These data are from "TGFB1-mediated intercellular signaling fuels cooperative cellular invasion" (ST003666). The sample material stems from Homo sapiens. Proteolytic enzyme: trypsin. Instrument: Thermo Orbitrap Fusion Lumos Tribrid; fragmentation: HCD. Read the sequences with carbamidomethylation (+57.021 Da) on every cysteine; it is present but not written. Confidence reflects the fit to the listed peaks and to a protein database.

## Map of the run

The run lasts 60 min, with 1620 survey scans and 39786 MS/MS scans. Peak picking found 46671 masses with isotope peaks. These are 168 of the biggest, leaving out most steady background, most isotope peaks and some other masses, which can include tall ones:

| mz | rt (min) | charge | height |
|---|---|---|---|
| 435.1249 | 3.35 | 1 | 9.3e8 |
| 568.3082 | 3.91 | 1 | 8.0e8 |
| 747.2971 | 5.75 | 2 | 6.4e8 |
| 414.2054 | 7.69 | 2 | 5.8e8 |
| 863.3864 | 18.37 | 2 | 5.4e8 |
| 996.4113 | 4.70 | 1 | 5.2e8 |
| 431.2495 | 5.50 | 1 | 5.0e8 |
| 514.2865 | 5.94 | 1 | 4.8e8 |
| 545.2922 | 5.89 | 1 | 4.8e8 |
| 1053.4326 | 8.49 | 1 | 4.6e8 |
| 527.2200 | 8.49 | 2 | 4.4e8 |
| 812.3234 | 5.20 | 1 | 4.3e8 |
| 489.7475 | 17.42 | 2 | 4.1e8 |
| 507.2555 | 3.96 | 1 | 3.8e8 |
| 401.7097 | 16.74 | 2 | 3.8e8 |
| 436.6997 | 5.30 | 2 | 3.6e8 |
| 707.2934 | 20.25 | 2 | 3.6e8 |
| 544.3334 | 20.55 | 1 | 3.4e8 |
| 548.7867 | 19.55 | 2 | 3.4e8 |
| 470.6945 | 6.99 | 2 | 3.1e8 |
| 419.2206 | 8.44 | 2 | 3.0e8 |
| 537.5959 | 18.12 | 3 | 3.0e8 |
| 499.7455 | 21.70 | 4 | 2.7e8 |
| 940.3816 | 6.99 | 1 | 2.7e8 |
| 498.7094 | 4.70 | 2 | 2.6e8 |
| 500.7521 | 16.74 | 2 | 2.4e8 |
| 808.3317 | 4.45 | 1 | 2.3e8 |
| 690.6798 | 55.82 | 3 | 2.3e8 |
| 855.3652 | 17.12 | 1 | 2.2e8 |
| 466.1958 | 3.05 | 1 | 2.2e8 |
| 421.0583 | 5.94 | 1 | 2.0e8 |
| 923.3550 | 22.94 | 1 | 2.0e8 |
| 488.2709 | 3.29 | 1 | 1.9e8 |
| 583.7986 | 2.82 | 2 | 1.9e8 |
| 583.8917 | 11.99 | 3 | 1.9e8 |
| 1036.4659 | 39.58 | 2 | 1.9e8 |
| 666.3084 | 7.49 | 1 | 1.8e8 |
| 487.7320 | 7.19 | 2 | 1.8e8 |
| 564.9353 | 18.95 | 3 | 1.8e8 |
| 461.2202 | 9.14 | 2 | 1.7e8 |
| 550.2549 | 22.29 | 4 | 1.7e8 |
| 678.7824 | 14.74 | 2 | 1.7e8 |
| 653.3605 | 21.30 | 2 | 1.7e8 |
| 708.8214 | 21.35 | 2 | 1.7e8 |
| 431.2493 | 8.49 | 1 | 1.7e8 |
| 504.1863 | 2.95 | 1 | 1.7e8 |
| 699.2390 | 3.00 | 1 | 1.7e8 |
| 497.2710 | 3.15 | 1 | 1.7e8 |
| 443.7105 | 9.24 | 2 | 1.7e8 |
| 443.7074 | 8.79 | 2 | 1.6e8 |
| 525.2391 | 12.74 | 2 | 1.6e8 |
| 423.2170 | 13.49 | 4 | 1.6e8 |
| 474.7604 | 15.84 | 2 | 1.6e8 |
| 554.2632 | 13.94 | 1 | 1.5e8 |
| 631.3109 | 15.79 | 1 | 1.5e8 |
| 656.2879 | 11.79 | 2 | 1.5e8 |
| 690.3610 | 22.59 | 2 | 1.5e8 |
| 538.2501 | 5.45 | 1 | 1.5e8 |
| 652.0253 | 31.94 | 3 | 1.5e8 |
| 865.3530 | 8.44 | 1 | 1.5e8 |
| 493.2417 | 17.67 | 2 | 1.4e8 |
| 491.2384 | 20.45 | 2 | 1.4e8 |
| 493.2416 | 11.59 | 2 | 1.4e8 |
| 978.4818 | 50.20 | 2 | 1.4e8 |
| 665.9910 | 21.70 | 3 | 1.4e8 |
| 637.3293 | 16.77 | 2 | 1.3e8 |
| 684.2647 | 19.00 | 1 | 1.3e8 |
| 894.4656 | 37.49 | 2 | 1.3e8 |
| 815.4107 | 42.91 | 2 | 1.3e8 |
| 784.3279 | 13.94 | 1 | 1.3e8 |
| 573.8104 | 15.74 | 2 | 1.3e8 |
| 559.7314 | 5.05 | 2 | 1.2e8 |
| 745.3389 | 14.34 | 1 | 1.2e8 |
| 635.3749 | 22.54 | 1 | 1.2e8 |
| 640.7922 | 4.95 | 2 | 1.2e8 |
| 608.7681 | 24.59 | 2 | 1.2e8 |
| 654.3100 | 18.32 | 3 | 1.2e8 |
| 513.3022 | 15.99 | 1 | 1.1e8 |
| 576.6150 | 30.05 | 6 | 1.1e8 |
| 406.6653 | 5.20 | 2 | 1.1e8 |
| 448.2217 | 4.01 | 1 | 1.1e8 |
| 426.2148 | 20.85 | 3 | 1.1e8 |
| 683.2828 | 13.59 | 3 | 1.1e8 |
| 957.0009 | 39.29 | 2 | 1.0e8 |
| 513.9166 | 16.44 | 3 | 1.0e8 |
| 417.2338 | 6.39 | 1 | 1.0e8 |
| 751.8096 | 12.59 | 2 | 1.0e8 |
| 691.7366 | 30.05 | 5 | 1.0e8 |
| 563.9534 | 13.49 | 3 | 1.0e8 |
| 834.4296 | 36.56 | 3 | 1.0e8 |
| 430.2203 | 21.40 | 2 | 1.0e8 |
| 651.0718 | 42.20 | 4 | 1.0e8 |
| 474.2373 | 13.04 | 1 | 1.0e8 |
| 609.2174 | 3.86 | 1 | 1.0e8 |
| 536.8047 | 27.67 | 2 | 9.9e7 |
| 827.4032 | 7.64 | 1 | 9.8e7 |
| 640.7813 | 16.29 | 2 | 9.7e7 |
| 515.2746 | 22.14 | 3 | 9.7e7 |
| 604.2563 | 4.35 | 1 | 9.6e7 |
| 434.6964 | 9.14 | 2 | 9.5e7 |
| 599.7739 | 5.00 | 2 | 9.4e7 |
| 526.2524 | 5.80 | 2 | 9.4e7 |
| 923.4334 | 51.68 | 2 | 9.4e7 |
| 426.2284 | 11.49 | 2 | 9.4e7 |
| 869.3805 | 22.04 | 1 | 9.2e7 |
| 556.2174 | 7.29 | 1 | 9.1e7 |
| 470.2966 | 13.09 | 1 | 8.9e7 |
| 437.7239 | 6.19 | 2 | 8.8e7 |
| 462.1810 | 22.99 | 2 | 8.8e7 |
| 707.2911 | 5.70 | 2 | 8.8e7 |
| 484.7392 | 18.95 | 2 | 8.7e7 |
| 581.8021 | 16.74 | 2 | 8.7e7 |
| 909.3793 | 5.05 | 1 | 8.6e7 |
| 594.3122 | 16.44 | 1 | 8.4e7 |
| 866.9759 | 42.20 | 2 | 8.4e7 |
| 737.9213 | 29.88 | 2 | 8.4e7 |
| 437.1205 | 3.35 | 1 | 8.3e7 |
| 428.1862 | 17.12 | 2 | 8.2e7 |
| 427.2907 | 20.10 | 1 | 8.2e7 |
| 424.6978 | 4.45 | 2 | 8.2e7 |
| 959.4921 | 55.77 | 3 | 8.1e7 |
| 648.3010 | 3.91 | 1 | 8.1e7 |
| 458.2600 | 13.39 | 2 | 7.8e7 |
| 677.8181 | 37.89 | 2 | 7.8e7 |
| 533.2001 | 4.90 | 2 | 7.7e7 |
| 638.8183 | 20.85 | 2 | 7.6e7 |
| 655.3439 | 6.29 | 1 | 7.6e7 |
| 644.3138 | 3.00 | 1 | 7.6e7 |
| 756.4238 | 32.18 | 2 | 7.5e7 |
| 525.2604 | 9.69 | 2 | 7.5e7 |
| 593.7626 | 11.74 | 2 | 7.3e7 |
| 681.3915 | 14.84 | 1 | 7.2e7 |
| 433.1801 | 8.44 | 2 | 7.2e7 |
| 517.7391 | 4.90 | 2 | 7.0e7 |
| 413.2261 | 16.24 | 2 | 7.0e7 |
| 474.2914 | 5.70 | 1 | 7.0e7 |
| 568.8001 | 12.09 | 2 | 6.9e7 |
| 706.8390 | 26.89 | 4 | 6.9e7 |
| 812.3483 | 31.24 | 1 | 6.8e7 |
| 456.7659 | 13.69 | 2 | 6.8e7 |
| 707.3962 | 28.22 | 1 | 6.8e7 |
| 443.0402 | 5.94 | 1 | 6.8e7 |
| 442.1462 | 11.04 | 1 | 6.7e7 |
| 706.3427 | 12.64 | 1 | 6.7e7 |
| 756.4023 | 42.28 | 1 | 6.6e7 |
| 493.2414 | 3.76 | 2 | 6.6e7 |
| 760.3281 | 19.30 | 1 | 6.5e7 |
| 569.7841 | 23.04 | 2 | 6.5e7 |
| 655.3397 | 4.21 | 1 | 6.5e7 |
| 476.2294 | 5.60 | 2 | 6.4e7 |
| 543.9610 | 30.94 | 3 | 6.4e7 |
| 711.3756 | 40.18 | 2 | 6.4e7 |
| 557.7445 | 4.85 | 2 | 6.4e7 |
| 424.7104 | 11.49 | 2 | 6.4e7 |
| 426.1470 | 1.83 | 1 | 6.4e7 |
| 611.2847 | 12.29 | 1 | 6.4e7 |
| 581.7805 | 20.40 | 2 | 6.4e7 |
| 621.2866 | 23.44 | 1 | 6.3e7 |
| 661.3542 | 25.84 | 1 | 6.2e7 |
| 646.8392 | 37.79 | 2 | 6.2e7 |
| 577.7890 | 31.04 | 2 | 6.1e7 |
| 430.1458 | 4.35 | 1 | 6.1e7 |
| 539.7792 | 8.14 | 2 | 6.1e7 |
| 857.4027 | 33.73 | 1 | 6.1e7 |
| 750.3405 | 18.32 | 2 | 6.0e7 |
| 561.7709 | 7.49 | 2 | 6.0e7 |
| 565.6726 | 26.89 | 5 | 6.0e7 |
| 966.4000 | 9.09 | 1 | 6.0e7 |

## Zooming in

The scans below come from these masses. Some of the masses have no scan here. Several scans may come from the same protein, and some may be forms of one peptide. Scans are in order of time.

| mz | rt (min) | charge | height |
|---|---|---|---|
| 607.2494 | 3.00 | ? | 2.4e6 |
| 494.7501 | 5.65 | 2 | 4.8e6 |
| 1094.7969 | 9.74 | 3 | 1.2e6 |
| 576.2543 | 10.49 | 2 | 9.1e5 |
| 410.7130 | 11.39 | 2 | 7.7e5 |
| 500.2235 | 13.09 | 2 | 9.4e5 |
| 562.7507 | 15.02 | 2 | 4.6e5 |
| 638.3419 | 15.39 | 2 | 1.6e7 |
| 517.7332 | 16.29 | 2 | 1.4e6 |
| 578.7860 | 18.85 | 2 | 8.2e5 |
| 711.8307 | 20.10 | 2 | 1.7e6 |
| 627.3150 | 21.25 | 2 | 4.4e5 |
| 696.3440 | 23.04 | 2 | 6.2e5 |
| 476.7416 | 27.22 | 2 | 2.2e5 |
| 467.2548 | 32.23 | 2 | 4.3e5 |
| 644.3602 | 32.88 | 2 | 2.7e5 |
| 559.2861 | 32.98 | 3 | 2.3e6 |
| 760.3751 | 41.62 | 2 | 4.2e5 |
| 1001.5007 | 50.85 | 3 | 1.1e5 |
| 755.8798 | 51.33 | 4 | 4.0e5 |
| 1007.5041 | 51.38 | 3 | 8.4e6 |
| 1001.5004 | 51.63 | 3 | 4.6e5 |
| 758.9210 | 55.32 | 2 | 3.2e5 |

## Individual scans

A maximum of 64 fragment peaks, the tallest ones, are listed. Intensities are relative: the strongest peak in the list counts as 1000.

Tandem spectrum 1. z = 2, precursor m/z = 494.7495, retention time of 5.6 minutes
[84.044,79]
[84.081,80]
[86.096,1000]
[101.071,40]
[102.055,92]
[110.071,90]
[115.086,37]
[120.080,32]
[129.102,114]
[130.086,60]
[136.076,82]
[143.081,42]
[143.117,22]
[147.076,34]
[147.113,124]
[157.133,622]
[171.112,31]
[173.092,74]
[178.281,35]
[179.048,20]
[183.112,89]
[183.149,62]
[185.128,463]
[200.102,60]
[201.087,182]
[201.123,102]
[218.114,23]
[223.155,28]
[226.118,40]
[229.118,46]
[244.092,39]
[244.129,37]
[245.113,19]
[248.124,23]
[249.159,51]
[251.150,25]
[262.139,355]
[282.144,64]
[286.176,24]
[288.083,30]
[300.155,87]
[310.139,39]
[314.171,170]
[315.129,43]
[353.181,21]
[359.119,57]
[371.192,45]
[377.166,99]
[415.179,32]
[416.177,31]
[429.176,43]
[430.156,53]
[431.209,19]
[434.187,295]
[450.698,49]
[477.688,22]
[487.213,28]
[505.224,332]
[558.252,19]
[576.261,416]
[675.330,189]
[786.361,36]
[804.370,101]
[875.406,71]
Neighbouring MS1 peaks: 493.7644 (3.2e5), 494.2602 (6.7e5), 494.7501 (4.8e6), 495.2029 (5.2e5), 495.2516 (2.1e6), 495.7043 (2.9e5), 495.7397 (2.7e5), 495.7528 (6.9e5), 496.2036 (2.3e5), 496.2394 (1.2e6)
Leading candidate: LAEVAAGDDK (99%)
Protein: 14-3-3 protein zeta/delta (YWHAZ, P63104)
Interpreted peaks: 86.096 is imm L/I; 157.133 is a2; 185.128 is b2; 576.261 is y6; 262.139 is y2; 505.224 is y5; 434.187 is y4; 675.330 is y7; 201.087 is internal AE; 314.171 is b3; 147.113 is y1; 129.102 is y1-18; 201.123 is internal EV-28; 804.370 is y8; 377.166 is y3; 102.055 is imm E; 300.155 is internal AEV; 84.081 is imm K-17; 84.044 is imm E-18; 173.092 is internal AE-28; 875.406 is y9; 282.144 is internal AEV-18; 130.086 is y1-17; 200.102 is internal AAG; 359.119 is internal AGDD; 229.118 is internal EV; 371.192 is internal AEVA; 315.129 is internal AAGD; 143.081 is internal AA; 244.092 is internal AGD; 244.129 is y2-18; 115.086 is internal AA-28; 786.361 is y8-18; 416.177 is y4-18; 171.112 is internal VA; 288.083 is internal GDD; 487.213 is y5-18; 286.176 is a3; 143.117 is internal VA-28; 558.252 is y6-18; 245.113 is y2-17

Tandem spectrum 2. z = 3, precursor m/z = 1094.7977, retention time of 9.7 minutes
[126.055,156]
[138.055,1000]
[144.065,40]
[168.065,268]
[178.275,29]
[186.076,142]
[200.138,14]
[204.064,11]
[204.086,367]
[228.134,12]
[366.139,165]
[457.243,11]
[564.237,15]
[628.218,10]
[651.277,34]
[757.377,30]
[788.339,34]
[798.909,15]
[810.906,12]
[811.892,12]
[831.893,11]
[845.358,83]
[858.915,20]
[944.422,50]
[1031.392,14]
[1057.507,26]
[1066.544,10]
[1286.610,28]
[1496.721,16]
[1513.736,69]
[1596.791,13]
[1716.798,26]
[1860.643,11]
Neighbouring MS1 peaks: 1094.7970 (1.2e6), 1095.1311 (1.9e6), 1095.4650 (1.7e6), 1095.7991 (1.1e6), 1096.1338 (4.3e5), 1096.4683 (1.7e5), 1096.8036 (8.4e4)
Leading candidate: NITQIVGHSGCEAK plus an N-glycan near 1769 Da; its composition is open (90%)
Protein: Neuroblastoma suppressor of tumorigenicity 1 (NBL1, P41271)
Interpreted peaks: 138.055 is ox HexNAc fragment; 204.086 is ox HexNAc; 168.065 is ox HexNAc-2H2O; 366.139 is ox HexHexNAc; 186.076 is ox HexNAc-H2O; 845.358 is y8; 1513.736 is Y0; 944.422 is y9; 144.065 is ox HexNAc fragment; 651.277 is y6; 788.339 is y7; 757.377 is Y0^2; 1286.610 is y12; 1716.798 is Y1; 1057.507 is y10; 858.915 is Y1^2; 564.237 is y5; 200.138 is a2; 228.134 is b2; 457.243 is b4

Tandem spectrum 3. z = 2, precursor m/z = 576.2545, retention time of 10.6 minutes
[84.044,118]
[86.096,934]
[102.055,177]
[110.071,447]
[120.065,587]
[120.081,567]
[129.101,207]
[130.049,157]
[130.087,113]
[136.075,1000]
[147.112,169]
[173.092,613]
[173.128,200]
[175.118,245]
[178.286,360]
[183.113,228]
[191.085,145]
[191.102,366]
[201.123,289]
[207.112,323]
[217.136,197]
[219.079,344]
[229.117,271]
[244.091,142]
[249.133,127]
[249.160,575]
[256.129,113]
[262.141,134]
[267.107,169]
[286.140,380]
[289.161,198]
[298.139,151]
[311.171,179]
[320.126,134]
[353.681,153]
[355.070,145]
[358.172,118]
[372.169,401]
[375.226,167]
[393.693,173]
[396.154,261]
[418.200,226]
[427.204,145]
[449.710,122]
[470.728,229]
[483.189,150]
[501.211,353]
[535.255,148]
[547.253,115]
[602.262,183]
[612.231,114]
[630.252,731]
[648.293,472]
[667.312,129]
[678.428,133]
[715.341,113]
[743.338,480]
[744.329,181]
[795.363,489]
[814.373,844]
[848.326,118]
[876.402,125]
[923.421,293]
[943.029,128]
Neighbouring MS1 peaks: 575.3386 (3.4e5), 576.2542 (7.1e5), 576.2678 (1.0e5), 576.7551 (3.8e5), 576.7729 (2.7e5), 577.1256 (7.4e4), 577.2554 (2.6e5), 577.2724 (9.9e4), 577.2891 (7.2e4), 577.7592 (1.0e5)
Leading candidate: FSHEEIAM[Oxidation]AT (99%)
Protein: Fructose-bisphosphate aldolase A (ALDOA, P04075)
Interpreted peaks: 86.096 is imm L/I; 814.373 is b7; 630.252 is b5; 173.092 is y2-18; 120.065 is y1; 120.081 is imm F; 743.338 is b6; 110.071 is imm H; 372.169 is b3; 191.102 is y2; 501.211 is b4; 219.079 is internal AM[Oxidation]; 207.112 is a2; 396.154 is internal HEE; 102.055 is y1-18; 267.107 is internal HE; 191.085 is internal AM[Oxidation]-28; 320.126 is y3-18; 84.044 is imm E-18; 715.341 is a6

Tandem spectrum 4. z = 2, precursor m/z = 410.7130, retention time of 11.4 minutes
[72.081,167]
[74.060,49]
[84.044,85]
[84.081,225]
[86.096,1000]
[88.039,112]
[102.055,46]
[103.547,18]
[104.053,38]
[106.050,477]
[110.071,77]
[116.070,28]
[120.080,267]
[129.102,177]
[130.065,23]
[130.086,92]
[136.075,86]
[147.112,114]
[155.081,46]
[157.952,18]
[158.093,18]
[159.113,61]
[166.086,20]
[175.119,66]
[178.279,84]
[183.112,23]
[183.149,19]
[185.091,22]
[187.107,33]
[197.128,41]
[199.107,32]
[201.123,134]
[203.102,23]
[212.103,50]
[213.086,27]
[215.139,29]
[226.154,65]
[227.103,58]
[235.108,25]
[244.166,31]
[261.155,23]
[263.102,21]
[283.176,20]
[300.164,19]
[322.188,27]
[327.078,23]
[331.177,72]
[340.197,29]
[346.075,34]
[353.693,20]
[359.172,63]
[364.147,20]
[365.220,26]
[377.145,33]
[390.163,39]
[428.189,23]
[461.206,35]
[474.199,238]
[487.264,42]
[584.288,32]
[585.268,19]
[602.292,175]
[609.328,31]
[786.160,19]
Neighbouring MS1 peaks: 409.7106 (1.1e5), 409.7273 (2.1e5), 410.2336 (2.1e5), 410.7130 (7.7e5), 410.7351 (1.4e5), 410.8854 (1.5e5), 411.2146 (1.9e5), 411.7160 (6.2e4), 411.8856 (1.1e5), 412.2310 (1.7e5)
Leading candidate: KPGGFDIS (99%)
Protein: X-ray repair cross-complementing protein 6 (XRCC6, P12956)
Interpreted peaks: 86.096 is imm L/I; 106.050 is y1; 120.080 is imm F; 474.199 is internal PGGFD; 84.081 is imm K-17; 602.292 is b6; 201.123 is y2-18; 88.039 is y1-18; 226.154 is b2; 359.172 is internal PGGF; 212.103 is internal PGG; 155.081 is internal PG; 487.264 is b5; 377.145 is internal GGFD; 340.197 is b4; 322.188 is b4-18; 235.108 is internal FD-28; 263.102 is internal FD; 283.176 is b3; 585.268 is b6-17

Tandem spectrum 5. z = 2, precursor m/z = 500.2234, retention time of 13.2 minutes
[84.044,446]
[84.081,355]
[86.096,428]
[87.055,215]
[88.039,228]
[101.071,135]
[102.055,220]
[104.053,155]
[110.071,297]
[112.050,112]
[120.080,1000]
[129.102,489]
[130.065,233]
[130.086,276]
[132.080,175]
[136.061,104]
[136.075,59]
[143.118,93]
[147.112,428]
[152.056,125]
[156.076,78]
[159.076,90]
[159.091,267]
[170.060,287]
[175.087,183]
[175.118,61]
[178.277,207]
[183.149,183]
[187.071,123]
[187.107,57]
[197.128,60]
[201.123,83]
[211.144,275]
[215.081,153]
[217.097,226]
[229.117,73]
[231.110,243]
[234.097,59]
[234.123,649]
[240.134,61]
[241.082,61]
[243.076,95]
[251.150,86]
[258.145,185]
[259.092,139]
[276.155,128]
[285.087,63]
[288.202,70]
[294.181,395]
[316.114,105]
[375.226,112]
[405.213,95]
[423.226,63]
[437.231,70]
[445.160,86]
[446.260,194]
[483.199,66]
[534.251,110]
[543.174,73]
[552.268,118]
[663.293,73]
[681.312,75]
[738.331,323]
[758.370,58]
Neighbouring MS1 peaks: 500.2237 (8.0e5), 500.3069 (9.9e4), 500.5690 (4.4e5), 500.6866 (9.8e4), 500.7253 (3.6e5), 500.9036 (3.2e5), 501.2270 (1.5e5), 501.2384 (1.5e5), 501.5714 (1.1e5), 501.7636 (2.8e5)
Leading candidate: NFGEEEFK (99%)
Protein: ATP-dependent RNA helicase DDX1 (DDX1, Q92499)
Interpreted peaks: 120.080 is imm F; 234.123 is a2; 129.102 is y1-18; 84.044 is imm E-18; 147.112 is y1; 294.181 is y2; 84.081 is imm K-17; 738.331 is y6; 130.086 is y1-17; 102.055 is imm E; 87.055 is a1; 552.268 is y4; 534.251 is y4-18; 316.114 is internal GEE; 405.213 is y3-18; 445.160 is internal GEEE; 681.312 is y5; 663.293 is y5-18; 423.226 is y3

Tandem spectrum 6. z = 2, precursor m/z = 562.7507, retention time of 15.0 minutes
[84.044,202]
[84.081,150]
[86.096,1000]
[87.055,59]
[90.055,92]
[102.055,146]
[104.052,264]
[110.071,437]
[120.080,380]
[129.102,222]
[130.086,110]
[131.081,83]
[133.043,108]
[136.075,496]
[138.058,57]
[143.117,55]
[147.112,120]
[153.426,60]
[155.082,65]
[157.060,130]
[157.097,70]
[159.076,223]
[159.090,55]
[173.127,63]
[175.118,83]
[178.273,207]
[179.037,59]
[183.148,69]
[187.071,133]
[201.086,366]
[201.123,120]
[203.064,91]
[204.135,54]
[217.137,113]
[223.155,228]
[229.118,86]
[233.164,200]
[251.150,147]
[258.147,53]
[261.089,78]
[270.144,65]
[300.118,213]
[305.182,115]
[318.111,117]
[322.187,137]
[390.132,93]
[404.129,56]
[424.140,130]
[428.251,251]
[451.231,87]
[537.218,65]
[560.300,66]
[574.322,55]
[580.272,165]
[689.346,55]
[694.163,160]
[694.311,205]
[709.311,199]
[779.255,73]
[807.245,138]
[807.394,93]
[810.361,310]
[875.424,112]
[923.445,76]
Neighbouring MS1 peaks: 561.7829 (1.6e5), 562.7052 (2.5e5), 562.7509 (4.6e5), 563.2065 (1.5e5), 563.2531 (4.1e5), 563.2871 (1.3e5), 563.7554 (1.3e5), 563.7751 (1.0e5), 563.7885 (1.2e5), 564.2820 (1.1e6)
Leading candidate: DAMIMEETGK (85%); else other (15%)
Protein: Proliferation-associated protein 2G4 (PA2G4, Q9UQ80)
Interpreted peaks: 86.096 is imm L/I; 104.052 is imm M; 159.076 is a2; 129.102 is y1-18; 694.311 is y6; 84.044 is imm E-18; 84.081 is imm K-17; 102.055 is imm E; 187.071 is b2; 147.112 is y1; 318.111 is b3; 305.182 is y3; 130.086 is y1-17; 390.132 is internal MEE; 807.394 is y7; 204.135 is y2

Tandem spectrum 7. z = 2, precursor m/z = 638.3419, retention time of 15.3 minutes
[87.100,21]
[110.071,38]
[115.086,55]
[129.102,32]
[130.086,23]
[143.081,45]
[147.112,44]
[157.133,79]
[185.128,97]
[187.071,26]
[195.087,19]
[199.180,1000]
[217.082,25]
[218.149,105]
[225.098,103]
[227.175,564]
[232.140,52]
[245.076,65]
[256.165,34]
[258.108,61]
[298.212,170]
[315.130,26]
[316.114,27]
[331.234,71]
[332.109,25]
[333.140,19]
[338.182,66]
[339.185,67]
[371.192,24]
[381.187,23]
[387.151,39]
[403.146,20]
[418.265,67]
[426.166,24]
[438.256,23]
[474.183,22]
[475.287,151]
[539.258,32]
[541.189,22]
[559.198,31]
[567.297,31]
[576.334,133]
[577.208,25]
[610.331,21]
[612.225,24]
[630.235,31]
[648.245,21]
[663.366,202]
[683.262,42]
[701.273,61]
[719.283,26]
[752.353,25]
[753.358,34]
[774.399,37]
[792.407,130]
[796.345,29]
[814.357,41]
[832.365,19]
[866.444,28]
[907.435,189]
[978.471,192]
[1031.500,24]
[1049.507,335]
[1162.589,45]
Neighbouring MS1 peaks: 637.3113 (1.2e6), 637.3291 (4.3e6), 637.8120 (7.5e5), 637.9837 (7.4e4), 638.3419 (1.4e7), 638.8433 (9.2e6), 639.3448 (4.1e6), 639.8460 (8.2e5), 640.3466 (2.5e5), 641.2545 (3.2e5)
Leading candidate: ILAADESTGSIAK (99%)
Protein: Fructose-bisphosphate aldolase A (ALDOA, P04075)
Interpreted peaks: 199.180 is a2; 227.175 is b2; 1049.507 is y11; 663.366 is y7; 978.471 is y10; 907.435 is y9; 298.212 is b3; 475.287 is y5; 576.334 is y6; 792.407 is y8; 218.149 is y2; 185.128 is internal LA; 157.133 is internal LA-28; 331.234 is y3; 418.265 is y4; 245.076 is internal DE; 258.108 is internal AAD; 115.086 is internal AA-28; 143.081 is internal AA; 1162.589 is y12; 147.112 is y1; 387.151 is internal AADE; 774.399 is y8-18; 256.165 is internal LAA; 129.102 is y1-18; 316.114 is internal ADE; 187.071 is internal AD; 217.082 is internal ES; 332.109 is internal DES; 1031.500 is y11-18; 371.192 is internal LAAD; 130.086 is y1-17; 403.146 is internal ADES; 333.140 is internal STGS

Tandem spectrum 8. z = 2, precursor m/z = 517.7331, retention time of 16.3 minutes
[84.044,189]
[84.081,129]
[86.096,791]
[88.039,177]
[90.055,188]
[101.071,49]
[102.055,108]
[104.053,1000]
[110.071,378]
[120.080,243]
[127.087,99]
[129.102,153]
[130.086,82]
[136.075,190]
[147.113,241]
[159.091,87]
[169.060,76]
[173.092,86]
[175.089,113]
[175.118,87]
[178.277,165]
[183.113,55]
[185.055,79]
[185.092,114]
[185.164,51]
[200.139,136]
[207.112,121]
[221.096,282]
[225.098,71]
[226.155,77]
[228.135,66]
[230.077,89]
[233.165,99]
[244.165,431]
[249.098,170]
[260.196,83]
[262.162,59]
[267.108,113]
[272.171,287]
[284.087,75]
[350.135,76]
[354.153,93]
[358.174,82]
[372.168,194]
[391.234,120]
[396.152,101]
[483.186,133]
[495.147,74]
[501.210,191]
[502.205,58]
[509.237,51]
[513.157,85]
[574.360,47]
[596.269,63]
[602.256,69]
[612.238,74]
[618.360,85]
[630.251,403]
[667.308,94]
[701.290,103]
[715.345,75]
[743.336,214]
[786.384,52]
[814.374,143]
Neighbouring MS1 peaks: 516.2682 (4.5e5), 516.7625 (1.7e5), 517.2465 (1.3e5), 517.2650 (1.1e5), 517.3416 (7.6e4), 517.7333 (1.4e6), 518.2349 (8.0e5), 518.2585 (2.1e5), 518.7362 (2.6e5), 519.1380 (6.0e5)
Relative to scan 3, this peptide measures about 117.04 Da lighter. The peaks in common include that scan's b3, b4, b5, b6 and b7.
Leading candidate: FSHEEIAMA (99%)
Protein: Fructose-bisphosphate aldolase A (ALDOA, P04075)
Interpreted peaks: 104.053 is imm M; 86.096 is imm L/I; 630.251 is b5; 110.071 is imm H; 221.096 is y2; 120.080 is imm F; 743.336 is b6; 372.168 is b3; 501.210 is b4; 84.044 is imm E-18; 90.055 is y1; 249.098 is internal HE-18; 814.374 is b7; 483.186 is internal SHEE; 207.112 is a2; 267.108 is internal HE; 102.055 is imm E; 396.152 is internal HEE; 354.153 is b3-18; 715.345 is a6; 612.238 is b5-18; 225.098 is internal SH; 602.256 is a5; 786.384 is a7; 509.237 is internal HEEI

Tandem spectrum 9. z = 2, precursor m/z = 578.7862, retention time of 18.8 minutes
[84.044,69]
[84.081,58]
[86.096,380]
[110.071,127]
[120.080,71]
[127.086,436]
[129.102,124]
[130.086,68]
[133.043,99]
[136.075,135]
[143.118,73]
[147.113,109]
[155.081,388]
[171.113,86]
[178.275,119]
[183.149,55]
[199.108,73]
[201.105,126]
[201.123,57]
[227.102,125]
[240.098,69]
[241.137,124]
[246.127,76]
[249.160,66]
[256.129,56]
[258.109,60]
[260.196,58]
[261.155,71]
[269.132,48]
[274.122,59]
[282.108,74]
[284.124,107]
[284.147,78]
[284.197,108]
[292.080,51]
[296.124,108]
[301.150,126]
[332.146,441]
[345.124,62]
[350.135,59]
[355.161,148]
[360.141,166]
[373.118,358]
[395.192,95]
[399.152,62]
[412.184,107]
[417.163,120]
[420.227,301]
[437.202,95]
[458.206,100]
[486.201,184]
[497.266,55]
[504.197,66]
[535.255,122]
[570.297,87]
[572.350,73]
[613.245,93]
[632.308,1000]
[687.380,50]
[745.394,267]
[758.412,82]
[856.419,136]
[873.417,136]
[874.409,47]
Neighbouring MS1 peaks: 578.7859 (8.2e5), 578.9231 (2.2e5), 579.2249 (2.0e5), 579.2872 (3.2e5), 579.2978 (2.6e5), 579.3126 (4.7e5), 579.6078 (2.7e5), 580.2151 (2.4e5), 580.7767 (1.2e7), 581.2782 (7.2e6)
Leading candidate: GPEQLPDCLK (99%)
Protein: Malate dehydrogenase, mitochondrial (MDH2, P40926)
Interpreted peaks: 632.308 is y5; 127.086 is a2; 155.081 is b2; 86.096 is imm L/I; 373.118 is internal PDC; 420.227 is y3; 745.394 is y6; 486.201 is internal LPDC; 355.161 is internal PEQ; 856.419 is y7-17; 227.102 is internal PE; 129.102 is y1-18; 535.255 is y4; 147.113 is y1; 412.184 is b4; 284.124 is b3; 133.043 is imm C(cam); 246.127 is internal CL-28; 199.108 is internal PE-28; 84.044 is imm E-18; 240.098 is internal EQ-18; 130.086 is y1-17; 258.109 is internal EQ; 274.122 is internal CL; 84.081 is imm K-17; 260.196 is y2; 256.129 is a3

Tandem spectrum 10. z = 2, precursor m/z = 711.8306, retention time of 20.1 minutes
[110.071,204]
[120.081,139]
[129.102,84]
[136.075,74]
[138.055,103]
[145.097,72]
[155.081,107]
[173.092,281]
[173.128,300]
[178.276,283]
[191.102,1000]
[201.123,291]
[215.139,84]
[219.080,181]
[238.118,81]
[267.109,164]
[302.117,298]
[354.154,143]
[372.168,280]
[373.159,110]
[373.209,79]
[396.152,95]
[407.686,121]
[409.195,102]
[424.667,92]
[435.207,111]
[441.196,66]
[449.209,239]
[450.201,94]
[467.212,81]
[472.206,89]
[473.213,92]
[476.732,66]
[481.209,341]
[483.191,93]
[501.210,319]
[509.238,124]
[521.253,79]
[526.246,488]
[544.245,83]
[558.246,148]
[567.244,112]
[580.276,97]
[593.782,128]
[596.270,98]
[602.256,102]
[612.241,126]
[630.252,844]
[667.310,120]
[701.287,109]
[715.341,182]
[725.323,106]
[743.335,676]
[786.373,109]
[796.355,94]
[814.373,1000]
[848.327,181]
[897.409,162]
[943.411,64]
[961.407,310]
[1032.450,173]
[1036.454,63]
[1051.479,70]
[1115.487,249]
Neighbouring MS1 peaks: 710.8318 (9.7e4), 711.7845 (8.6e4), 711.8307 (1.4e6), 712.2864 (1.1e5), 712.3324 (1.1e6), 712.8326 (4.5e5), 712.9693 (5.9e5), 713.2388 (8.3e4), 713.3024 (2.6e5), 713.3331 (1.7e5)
Relative to scan 3, this peptide measures about 271.15 Da heavier. Shared peaks include that scan's b3, b4, b5, b6 and b7.
Leading candidate: FSHEEIAM[Oxidation]ATVTA (99%)
Protein: Fructose-bisphosphate aldolase A (ALDOA, P04075)
Interpreted peaks: 191.102 is y2; 814.373 is b7; 630.252 is b5; 743.335 is b6; 481.209 is b8^2; 501.210 is b4; 961.407 is b8; 173.128 is internal TV-28; 201.123 is internal TV; 173.092 is y2-18; 372.168 is b3; 1115.487 is b10-18; 110.071 is imm H; 715.341 is a6; 219.080 is internal AM[Oxidation]; 1032.450 is b9; 267.109 is internal HE; 897.409 is b8-64; 558.246 is b10-18^2; 354.154 is b3-18; 120.081 is imm F; 612.241 is b5-18; 509.238 is internal HEEI; 407.686 is b7^2; 667.310 is b12^2; 567.244 is b10^2; 786.373 is a7; 725.323 is b6-18; 602.256 is a5; 396.152 is internal HEE; 796.355 is b7-18; 483.191 is b4-18; 473.213 is a4; 472.206 is b8-18^2; 373.209 is y4-18; 943.411 is b8-18

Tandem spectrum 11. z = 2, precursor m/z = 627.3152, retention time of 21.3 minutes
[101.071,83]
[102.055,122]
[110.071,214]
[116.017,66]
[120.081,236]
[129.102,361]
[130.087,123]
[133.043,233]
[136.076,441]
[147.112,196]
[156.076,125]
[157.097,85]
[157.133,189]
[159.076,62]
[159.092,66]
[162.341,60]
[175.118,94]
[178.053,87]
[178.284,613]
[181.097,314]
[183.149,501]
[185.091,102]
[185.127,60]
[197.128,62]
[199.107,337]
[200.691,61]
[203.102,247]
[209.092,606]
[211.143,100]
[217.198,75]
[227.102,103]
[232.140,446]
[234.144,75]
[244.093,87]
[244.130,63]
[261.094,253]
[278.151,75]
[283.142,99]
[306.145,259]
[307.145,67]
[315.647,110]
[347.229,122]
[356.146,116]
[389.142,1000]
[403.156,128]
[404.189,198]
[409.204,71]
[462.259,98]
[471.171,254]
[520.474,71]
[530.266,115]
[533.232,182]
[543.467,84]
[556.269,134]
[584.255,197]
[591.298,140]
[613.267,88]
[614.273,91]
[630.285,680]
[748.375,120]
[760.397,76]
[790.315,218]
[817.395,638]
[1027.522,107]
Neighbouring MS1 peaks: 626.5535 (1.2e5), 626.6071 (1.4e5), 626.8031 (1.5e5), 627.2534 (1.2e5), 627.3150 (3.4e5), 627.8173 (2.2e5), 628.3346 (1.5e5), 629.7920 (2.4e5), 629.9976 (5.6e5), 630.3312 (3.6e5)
Leading candidate: EPPLPEEDLSK (99%)
Protein: Eukaryotic translation initiation factor 3 subunit H (EIF3H, O15372)
Interpreted peaks: 817.395 is y7; 209.092 is b2-18; 129.102 is y1-18; 199.107 is a2; 306.145 is b3-18; 471.171 is internal PEED; 584.255 is internal PEEDL; 147.112 is y1; 591.298 is y5; 130.087 is y1-17; 347.229 is y3; 102.055 is a1; 356.146 is internal PEE; 1027.522 is y9; 227.102 is b2; 462.259 is y4; 234.144 is y2; 409.204 is y7^2

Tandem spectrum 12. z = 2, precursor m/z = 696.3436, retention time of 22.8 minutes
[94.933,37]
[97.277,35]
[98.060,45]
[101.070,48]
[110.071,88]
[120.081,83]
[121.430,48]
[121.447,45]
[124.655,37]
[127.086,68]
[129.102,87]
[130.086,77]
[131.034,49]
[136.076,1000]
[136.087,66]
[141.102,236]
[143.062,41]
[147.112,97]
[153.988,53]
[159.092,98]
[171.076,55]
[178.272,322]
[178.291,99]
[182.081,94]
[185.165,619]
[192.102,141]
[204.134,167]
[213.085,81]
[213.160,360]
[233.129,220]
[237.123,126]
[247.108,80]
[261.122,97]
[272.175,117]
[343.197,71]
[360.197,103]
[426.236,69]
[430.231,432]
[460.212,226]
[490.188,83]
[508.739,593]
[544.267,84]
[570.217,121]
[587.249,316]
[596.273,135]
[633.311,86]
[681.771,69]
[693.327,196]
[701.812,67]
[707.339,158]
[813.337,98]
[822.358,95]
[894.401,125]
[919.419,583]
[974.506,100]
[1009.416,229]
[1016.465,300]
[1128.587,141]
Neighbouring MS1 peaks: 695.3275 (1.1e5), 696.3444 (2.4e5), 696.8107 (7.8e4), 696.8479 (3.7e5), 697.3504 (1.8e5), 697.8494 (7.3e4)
Leading candidate: LVYPPDYNPEGK (99%)
Protein: X-ray repair cross-complementing protein 6 (XRCC6, P12956)
Interpreted peaks: 136.076 is imm Y; 185.165 is a2; 508.739 is y9^2; 919.419 is y8; 430.231 is y4; 213.160 is b2; 587.249 is internal PPDYN; 1016.465 is y9; 460.212 is y8^2; 233.129 is internal YP-28; 204.134 is y2; 707.339 is y6; 147.112 is y1; 261.122 is internal YP; 822.358 is y7; 129.102 is y1-18; 544.267 is y5; 213.085 is internal PD; 130.086 is y1-17

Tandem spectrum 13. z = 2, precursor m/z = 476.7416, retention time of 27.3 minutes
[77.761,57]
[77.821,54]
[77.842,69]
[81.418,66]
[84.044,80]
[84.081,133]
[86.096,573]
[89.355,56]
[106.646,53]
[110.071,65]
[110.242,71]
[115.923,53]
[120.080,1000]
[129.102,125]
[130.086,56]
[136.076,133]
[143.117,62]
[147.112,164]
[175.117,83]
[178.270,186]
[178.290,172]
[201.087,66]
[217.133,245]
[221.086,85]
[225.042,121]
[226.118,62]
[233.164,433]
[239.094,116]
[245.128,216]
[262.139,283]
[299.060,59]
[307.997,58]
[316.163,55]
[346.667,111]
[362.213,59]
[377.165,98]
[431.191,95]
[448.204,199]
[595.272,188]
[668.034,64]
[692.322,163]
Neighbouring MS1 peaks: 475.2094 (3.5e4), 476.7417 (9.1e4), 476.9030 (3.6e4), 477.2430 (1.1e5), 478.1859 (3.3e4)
Leading candidate: FLPFADDK (99%)
Protein: X-ray repair cross-complementing protein 6 (XRCC6, P12956)
Interpreted peaks: 120.080 is imm F; 86.096 is imm L/I; 233.164 is a2; 262.139 is y2; 217.133 is internal PF-28; 245.128 is internal PF; 448.204 is y4; 595.272 is y5; 147.112 is y1; 692.322 is y6; 84.081 is imm K-17; 129.102 is y1-18; 346.667 is y6^2; 377.165 is y3; 431.191 is internal PFAD; 130.086 is y1-17; 316.163 is internal PFA

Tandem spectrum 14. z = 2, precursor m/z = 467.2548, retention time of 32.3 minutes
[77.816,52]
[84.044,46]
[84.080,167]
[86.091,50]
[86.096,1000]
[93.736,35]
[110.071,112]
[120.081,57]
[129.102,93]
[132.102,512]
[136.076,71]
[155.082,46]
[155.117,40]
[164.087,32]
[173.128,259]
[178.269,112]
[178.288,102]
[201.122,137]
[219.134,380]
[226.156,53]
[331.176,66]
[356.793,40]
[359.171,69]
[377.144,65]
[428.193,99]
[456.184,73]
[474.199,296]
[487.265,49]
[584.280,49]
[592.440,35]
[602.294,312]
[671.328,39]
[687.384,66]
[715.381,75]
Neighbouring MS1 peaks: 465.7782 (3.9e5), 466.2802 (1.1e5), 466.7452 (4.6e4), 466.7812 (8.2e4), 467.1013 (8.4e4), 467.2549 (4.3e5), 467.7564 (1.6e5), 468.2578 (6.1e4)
Compared with scan 4, the neutral mass is about 113.08 Da heavier. Recurring here: scan 4's b2, b5 and b6. Shifted by that mass: that scan's y1 to 219.134 (y2 here).
Leading candidate: KPGGFDISL (99%)
Protein: X-ray repair cross-complementing protein 6 (XRCC6, P12956)
Interpreted peaks: 86.096 is imm L/I; 132.102 is y1; 219.134 is y2; 602.294 is b6; 474.199 is internal PGGFD; 84.080 is imm K-17; 201.122 is y2-18; 715.381 is b7; 359.171 is internal PGGF; 687.384 is a7; 377.144 is internal GGFD; 120.081 is imm F; 226.156 is b2; 487.265 is b5; 584.280 is b6-18; 155.082 is internal PG

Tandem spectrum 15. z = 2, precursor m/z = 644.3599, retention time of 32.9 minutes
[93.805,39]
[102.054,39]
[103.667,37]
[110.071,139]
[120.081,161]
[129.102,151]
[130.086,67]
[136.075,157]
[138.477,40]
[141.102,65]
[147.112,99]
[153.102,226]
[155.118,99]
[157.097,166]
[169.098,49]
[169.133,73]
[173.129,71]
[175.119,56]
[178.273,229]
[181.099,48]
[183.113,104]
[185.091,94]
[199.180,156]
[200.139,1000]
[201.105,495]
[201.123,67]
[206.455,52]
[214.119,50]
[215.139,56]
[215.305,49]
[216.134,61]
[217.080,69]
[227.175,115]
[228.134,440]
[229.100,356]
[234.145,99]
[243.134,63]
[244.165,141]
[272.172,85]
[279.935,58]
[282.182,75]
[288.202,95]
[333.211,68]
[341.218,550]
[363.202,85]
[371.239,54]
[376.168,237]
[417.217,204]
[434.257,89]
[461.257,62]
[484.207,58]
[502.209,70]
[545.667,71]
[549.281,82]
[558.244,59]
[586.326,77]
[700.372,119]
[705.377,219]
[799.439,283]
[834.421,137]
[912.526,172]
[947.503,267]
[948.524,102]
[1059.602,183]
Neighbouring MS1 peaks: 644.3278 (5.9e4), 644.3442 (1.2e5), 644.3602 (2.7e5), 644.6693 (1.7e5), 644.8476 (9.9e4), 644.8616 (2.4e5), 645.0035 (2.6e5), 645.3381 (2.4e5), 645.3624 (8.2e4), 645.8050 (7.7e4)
Leading candidate: NLILEGVDTVSK (99%)
Protein: Beta-mannosidase (MANBA, O00462)
Interpreted peaks: 200.139 is a2; 341.218 is b3; 228.134 is b2; 947.503 is y9; 705.377 is y7; 129.102 is y1-18; 834.421 is y8; 234.145 is y2; 147.112 is y1; 434.257 is y4; 549.281 is y5; 333.211 is y3; 130.086 is y1-17; 216.134 is y2-18; 102.054 is imm E

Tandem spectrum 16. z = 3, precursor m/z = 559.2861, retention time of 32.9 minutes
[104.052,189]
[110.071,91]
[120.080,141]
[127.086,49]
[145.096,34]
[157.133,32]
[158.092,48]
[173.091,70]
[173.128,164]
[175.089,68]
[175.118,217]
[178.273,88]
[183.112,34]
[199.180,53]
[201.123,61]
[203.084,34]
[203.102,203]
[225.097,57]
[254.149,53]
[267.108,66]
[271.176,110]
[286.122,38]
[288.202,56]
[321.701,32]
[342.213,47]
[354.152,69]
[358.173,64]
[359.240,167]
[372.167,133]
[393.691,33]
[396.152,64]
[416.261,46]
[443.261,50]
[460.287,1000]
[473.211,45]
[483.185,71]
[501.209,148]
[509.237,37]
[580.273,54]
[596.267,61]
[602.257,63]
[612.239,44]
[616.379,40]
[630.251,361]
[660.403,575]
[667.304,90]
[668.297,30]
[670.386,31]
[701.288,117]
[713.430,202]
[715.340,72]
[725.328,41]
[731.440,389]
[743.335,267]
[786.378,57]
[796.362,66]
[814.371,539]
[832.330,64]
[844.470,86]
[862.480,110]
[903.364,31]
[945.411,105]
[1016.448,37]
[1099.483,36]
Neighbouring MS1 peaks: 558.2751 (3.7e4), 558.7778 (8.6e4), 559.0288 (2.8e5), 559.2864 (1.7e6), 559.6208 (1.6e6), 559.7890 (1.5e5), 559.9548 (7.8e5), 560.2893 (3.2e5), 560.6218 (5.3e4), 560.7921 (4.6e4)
Against scan 8, the neutral mass is about 641.38 Da heavier. Shared peaks include that scan's b3, b4, b5, b6 and b7. Moved by the same mass: that scan's y1 to 731.440 (y7 here), y2 to 862.480 (y8 here).
Leading candidate: FSHEEIAMATVTALR (99%)
Protein: Fructose-bisphosphate aldolase A (ALDOA, P04075)
Interpreted peaks: 460.287 is y4; 660.403 is y6; 814.371 is b7; 731.440 is y7; 630.251 is b5; 743.335 is b6; 175.118 is y1; 713.430 is y7-18; 104.052 is imm M; 359.240 is y3; 173.128 is internal TV-28; 501.209 is b4; 120.080 is imm F; 372.167 is b3; 862.480 is y8; 271.176 is y2-17; 945.411 is b8; 110.071 is imm H; 844.470 is y8-18; 715.340 is a6; 483.185 is internal SHEE; 173.091 is internal AT; 354.152 is b3-18; 175.089 is internal AM-28; 796.362 is b7-18; 267.108 is internal HE; 396.152 is internal HEE; 602.257 is a5; 201.123 is internal TV; 225.097 is internal SH; 786.378 is a7; 288.202 is y2; 443.261 is y4-17; 158.092 is y1-17; 342.213 is y3-17; 473.211 is b8^2; 612.239 is b5-18; 725.328 is b6-18; 1016.448 is b9; 509.237 is internal HEEI; 1099.483 is b10-18; 183.112 is internal TV-18; 203.084 is internal AM; 145.096 is internal AT-28; 321.701 is y6-18^2

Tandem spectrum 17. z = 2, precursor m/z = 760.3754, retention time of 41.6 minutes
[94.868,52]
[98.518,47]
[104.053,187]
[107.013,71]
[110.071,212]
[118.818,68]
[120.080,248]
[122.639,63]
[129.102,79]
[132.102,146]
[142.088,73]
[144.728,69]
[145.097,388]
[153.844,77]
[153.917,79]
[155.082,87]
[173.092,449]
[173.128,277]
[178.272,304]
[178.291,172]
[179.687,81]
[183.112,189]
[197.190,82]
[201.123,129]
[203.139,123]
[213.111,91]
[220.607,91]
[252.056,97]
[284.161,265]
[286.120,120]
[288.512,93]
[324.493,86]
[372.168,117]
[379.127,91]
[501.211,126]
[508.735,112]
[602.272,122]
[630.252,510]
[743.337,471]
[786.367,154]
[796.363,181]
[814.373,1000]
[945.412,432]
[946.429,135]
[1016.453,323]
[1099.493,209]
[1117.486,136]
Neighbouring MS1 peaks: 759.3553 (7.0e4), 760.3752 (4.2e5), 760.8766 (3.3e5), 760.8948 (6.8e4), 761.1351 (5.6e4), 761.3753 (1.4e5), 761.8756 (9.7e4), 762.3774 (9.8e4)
Relative to scan 16, this peptide measures about 156.10 Da lighter. The peaks in common include scan 16's b3, b4, b5, b6, b7, b8 and b9. Shifted by that mass: scan 16's y2 to 132.102 (y1 here), y3 to 203.139 (y2 here).
Leading candidate: FSHEEIAMATVTAL (99%)
Protein: Fructose-bisphosphate aldolase A (ALDOA, P04075)
Interpreted peaks: 814.373 is b7; 630.252 is b5; 743.337 is b6; 173.092 is internal AT; 945.412 is b8; 145.097 is internal AT-28; 1016.453 is b9; 173.128 is internal TV-28; 120.080 is imm F; 110.071 is imm H; 1099.493 is b10-18; 183.112 is internal TV-18; 104.053 is imm M; 796.363 is b7-18; 132.102 is y1; 201.123 is internal TV; 501.211 is b4; 203.139 is y2; 372.168 is b3; 508.735 is b9^2; 155.082 is internal AT-18

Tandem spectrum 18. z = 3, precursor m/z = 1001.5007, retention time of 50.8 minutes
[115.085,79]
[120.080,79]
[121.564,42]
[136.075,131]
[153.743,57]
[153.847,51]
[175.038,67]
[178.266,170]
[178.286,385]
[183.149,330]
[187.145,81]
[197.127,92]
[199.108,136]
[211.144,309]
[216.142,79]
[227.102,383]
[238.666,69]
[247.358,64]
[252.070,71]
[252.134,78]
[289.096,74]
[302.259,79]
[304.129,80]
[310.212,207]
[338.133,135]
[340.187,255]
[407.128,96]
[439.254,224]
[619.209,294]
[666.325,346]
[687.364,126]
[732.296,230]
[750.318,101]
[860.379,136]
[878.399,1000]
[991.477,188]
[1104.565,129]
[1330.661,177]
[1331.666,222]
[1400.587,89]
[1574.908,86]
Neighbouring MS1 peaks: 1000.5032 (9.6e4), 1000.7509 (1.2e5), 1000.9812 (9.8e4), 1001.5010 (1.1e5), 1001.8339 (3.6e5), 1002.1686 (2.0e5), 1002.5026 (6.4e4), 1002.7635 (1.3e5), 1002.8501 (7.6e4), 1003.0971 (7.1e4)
Leading candidate: YASICQQNGIVPIVEPEILPDGDHD[Dehydrated]LK (15%); else YASICQQNGIVPIVEPEILPDGD[Dehydrated]HDLK (15%); else other (70%)
Same sequence; the site is what is uncertain.
Protein: Fructose-bisphosphate aldolase A (ALDOA, P04075) (or a close relative), if the peptide is right
Interpreted peaks for the first candidate: 878.399 is y8; 666.325 is y6; 619.209 is internal PDGDHD[Dehydrated]; 340.187 is y3-17; 439.254 is internal PIVE; 1331.666 is b12; 310.212 is internal IVP; 991.477 is y9; 1330.661 is y12; 860.379 is y8-18; 136.075 is imm Y; 1104.565 is y10; 407.128 is internal GDHD[Dehydrated]; 304.129 is b3-18

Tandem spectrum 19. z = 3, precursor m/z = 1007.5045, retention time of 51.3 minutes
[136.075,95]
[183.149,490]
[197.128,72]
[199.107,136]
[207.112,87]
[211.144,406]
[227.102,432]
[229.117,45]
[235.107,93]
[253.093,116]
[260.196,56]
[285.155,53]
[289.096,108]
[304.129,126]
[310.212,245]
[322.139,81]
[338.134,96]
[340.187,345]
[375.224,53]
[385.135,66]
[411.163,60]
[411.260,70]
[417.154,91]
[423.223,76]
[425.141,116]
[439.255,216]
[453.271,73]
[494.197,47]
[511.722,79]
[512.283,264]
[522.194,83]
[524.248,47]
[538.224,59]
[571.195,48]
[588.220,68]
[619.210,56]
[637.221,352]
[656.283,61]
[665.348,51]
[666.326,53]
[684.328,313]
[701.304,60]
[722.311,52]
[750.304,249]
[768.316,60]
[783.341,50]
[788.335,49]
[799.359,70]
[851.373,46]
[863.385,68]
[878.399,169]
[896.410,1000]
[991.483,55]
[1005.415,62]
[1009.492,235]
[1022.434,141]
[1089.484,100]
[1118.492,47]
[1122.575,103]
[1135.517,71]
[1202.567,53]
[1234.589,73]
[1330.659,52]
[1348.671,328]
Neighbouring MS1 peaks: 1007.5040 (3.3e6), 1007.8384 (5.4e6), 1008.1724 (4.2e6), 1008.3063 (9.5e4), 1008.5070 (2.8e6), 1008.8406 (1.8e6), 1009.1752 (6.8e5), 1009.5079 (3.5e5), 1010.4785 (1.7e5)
Leading candidate: YASICQQNGIVPIVEPEILPDGDHDLK (99%)
Protein: Fructose-bisphosphate aldolase A (ALDOA, P04075) (or a close relative)
Interpreted peaks: 896.410 is y8; 183.149 is internal PI-28; 227.102 is internal EP; 211.144 is internal PI; 637.221 is internal PDGDHD; 340.187 is internal PEI; 1348.671 is y12; 684.328 is y6; 512.283 is y4; 310.212 is internal IVP; 1009.492 is y9; 439.255 is internal PIVE; 878.399 is y8-18; 1022.434 is b9; 199.107 is internal EP-28; 304.129 is b3-18; 425.141 is internal DGDH; 253.093 is internal DH; 289.096 is internal CQ; 1122.575 is y10; 136.075 is imm Y; 235.107 is b2; 417.154 is internal CQQ; 207.112 is a2; 522.194 is internal PDGDH; 322.139 is b3; 453.271 is internal PEIL; 1234.589 is b11; 197.128 is internal VP; 1135.517 is b10; 799.359 is y7; 385.135 is internal PDGD; 1005.415 is b9-17; 260.196 is y2; 991.483 is y9-18; 285.155 is internal NGI; 666.326 is y6-18; 375.224 is y3; 1330.659 is y12-18; 665.348 is internal PIVEPE; 1118.492 is b10-17; 851.373 is b7; 229.117 is internal VE

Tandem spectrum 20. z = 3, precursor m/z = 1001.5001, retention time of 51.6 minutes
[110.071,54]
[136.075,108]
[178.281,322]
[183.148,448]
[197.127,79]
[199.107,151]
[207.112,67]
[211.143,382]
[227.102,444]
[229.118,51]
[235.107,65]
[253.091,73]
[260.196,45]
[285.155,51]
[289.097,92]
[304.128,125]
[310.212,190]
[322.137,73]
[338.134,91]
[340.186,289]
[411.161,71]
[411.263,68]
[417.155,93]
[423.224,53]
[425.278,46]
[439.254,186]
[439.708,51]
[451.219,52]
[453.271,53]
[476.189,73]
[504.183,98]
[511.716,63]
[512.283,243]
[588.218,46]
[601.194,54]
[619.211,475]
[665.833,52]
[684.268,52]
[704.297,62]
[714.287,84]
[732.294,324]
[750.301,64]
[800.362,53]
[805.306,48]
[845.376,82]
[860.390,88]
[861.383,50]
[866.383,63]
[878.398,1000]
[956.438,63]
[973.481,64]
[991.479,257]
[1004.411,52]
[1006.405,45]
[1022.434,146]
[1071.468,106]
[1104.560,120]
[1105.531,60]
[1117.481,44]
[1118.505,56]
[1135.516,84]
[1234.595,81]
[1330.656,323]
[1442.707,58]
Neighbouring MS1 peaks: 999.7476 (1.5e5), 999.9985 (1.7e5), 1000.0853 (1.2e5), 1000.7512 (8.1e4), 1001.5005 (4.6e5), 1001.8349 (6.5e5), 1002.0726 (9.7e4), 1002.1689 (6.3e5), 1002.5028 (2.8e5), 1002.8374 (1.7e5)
Leading candidate: YASICQQNGIVPIVEPEILPD[Dehydrated]GDHDLK (20%); else YASICQQNGIVPIVEPEILPDGD[Dehydrated]HDLK (20%); else other (60%)
Same sequence; the site is what is uncertain.
Protein: Fructose-bisphosphate aldolase A (ALDOA, P04075) (or a close relative), if the peptide is right
Interpreted peaks for the first candidate: 878.398 is y8; 619.211 is internal PD[Dehydrated]GDHD; 1330.656 is y12; 340.186 is internal PEI; 991.479 is y9; 512.283 is y4; 310.212 is internal IVP; 439.254 is internal PIVE; 1022.434 is b9; 304.128 is b3-18; 1104.560 is y10; 136.075 is imm Y; 504.183 is internal PD[Dehydrated]GDH; 417.155 is internal CQQ; 860.390 is y8-18; 1135.516 is b10; 1234.595 is b11; 322.137 is b3; 207.112 is a2; 235.107 is b2; 973.481 is y9-18; 110.071 is imm H; 453.271 is internal PEIL; 665.833 is y12^2; 1004.411 is b9-18; 439.708 is y8^2; 285.155 is internal NGI; 260.196 is y2

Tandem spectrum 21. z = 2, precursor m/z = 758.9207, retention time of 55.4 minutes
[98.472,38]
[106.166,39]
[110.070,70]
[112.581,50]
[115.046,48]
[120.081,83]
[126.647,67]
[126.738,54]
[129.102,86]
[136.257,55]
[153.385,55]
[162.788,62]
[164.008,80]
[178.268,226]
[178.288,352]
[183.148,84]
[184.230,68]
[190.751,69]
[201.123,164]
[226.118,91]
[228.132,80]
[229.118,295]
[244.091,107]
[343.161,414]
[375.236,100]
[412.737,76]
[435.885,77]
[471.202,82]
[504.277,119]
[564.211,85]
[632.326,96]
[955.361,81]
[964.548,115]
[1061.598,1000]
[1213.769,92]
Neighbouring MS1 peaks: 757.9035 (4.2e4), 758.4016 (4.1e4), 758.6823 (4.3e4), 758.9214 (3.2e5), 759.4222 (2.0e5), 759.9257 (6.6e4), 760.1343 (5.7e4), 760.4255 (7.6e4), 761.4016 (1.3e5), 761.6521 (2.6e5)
Leading candidate: VENLPTFLVELSR (99%)
Protein: Importin subunit beta-1 (KPNB1, Q14974)
Interpreted peaks: 1061.598 is y9; 343.161 is b3; 229.118 is b2; 201.123 is a2; 504.277 is y4; 964.548 is y8; 244.091 is internal EN; 375.236 is y3; 120.081 is imm F; 228.132 is internal NL

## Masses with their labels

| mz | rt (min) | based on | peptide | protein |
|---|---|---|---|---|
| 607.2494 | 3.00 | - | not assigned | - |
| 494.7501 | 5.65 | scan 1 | LAEVAAGDDK | YWHAZ |
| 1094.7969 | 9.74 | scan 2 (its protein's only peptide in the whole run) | NITQIVGHSGCEAK with an N-glycan of about 1769 Da, composition not settled | NBL1 (rests on one peptide) |
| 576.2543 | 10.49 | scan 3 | FSHEEIAM[Oxidation]AT | ALDOA |
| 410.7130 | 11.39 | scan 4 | KPGGFDIS | XRCC6 |
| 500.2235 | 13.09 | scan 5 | NFGEEEFK | DDX1 |
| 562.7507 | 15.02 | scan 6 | DAMIMEETGK | PA2G4 |
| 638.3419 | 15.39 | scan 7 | ILAADESTGSIAK | ALDOA |
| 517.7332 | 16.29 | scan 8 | FSHEEIAMA | ALDOA |
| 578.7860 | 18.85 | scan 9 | GPEQLPDCLK | MDH2 |
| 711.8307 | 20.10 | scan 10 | FSHEEIAM[Oxidation]ATVTA | ALDOA |
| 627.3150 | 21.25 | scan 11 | EPPLPEEDLSK | EIF3H |
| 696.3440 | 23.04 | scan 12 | LVYPPDYNPEGK | XRCC6 |
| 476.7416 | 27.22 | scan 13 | FLPFADDK | XRCC6 |
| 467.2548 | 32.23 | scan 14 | KPGGFDISL | XRCC6 |
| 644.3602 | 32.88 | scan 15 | NLILEGVDTVSK | MANBA |
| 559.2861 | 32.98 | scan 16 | FSHEEIAMATVTALR | ALDOA |
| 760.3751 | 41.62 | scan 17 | FSHEEIAMATVTAL | ALDOA |
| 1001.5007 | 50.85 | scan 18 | YASICQQNGIVPIVEPEILPDGDHD[Dehydrated]LK (only a guess) | ALDOA (or a close relative), if the peptide is right |
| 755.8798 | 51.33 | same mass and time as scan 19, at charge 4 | YASICQQNGIVPIVEPEILPDGDHDLK | ALDOA (or a close relative) |
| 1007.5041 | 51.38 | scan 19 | YASICQQNGIVPIVEPEILPDGDHDLK | ALDOA (or a close relative) |
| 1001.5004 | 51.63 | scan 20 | YASICQQNGIVPIVEPEILPD[Dehydrated]GDHDLK (only a guess) | ALDOA (or a close relative), if the peptide is right |
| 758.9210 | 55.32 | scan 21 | VENLPTFLVELSR | KPNB1 |

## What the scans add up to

- Scans 3, 7, 8, 10, 16, 17 and 19: 7 peptides of Fructose-bisphosphate aldolase A (ALDOA, P04075). These scans cover residues 30-42, 174-200 and 244-258 of its 364 residues. 1 of the peptides could also come from a close relative. Scans 18 and 20 may belong here too.
- Scans 4, 12, 13 and 14: 4 peptides of X-ray repair cross-complementing protein 6 (XRCC6, P12956). These scans cover residues 207-215, 436-443 and 528-539 of its 609 residues.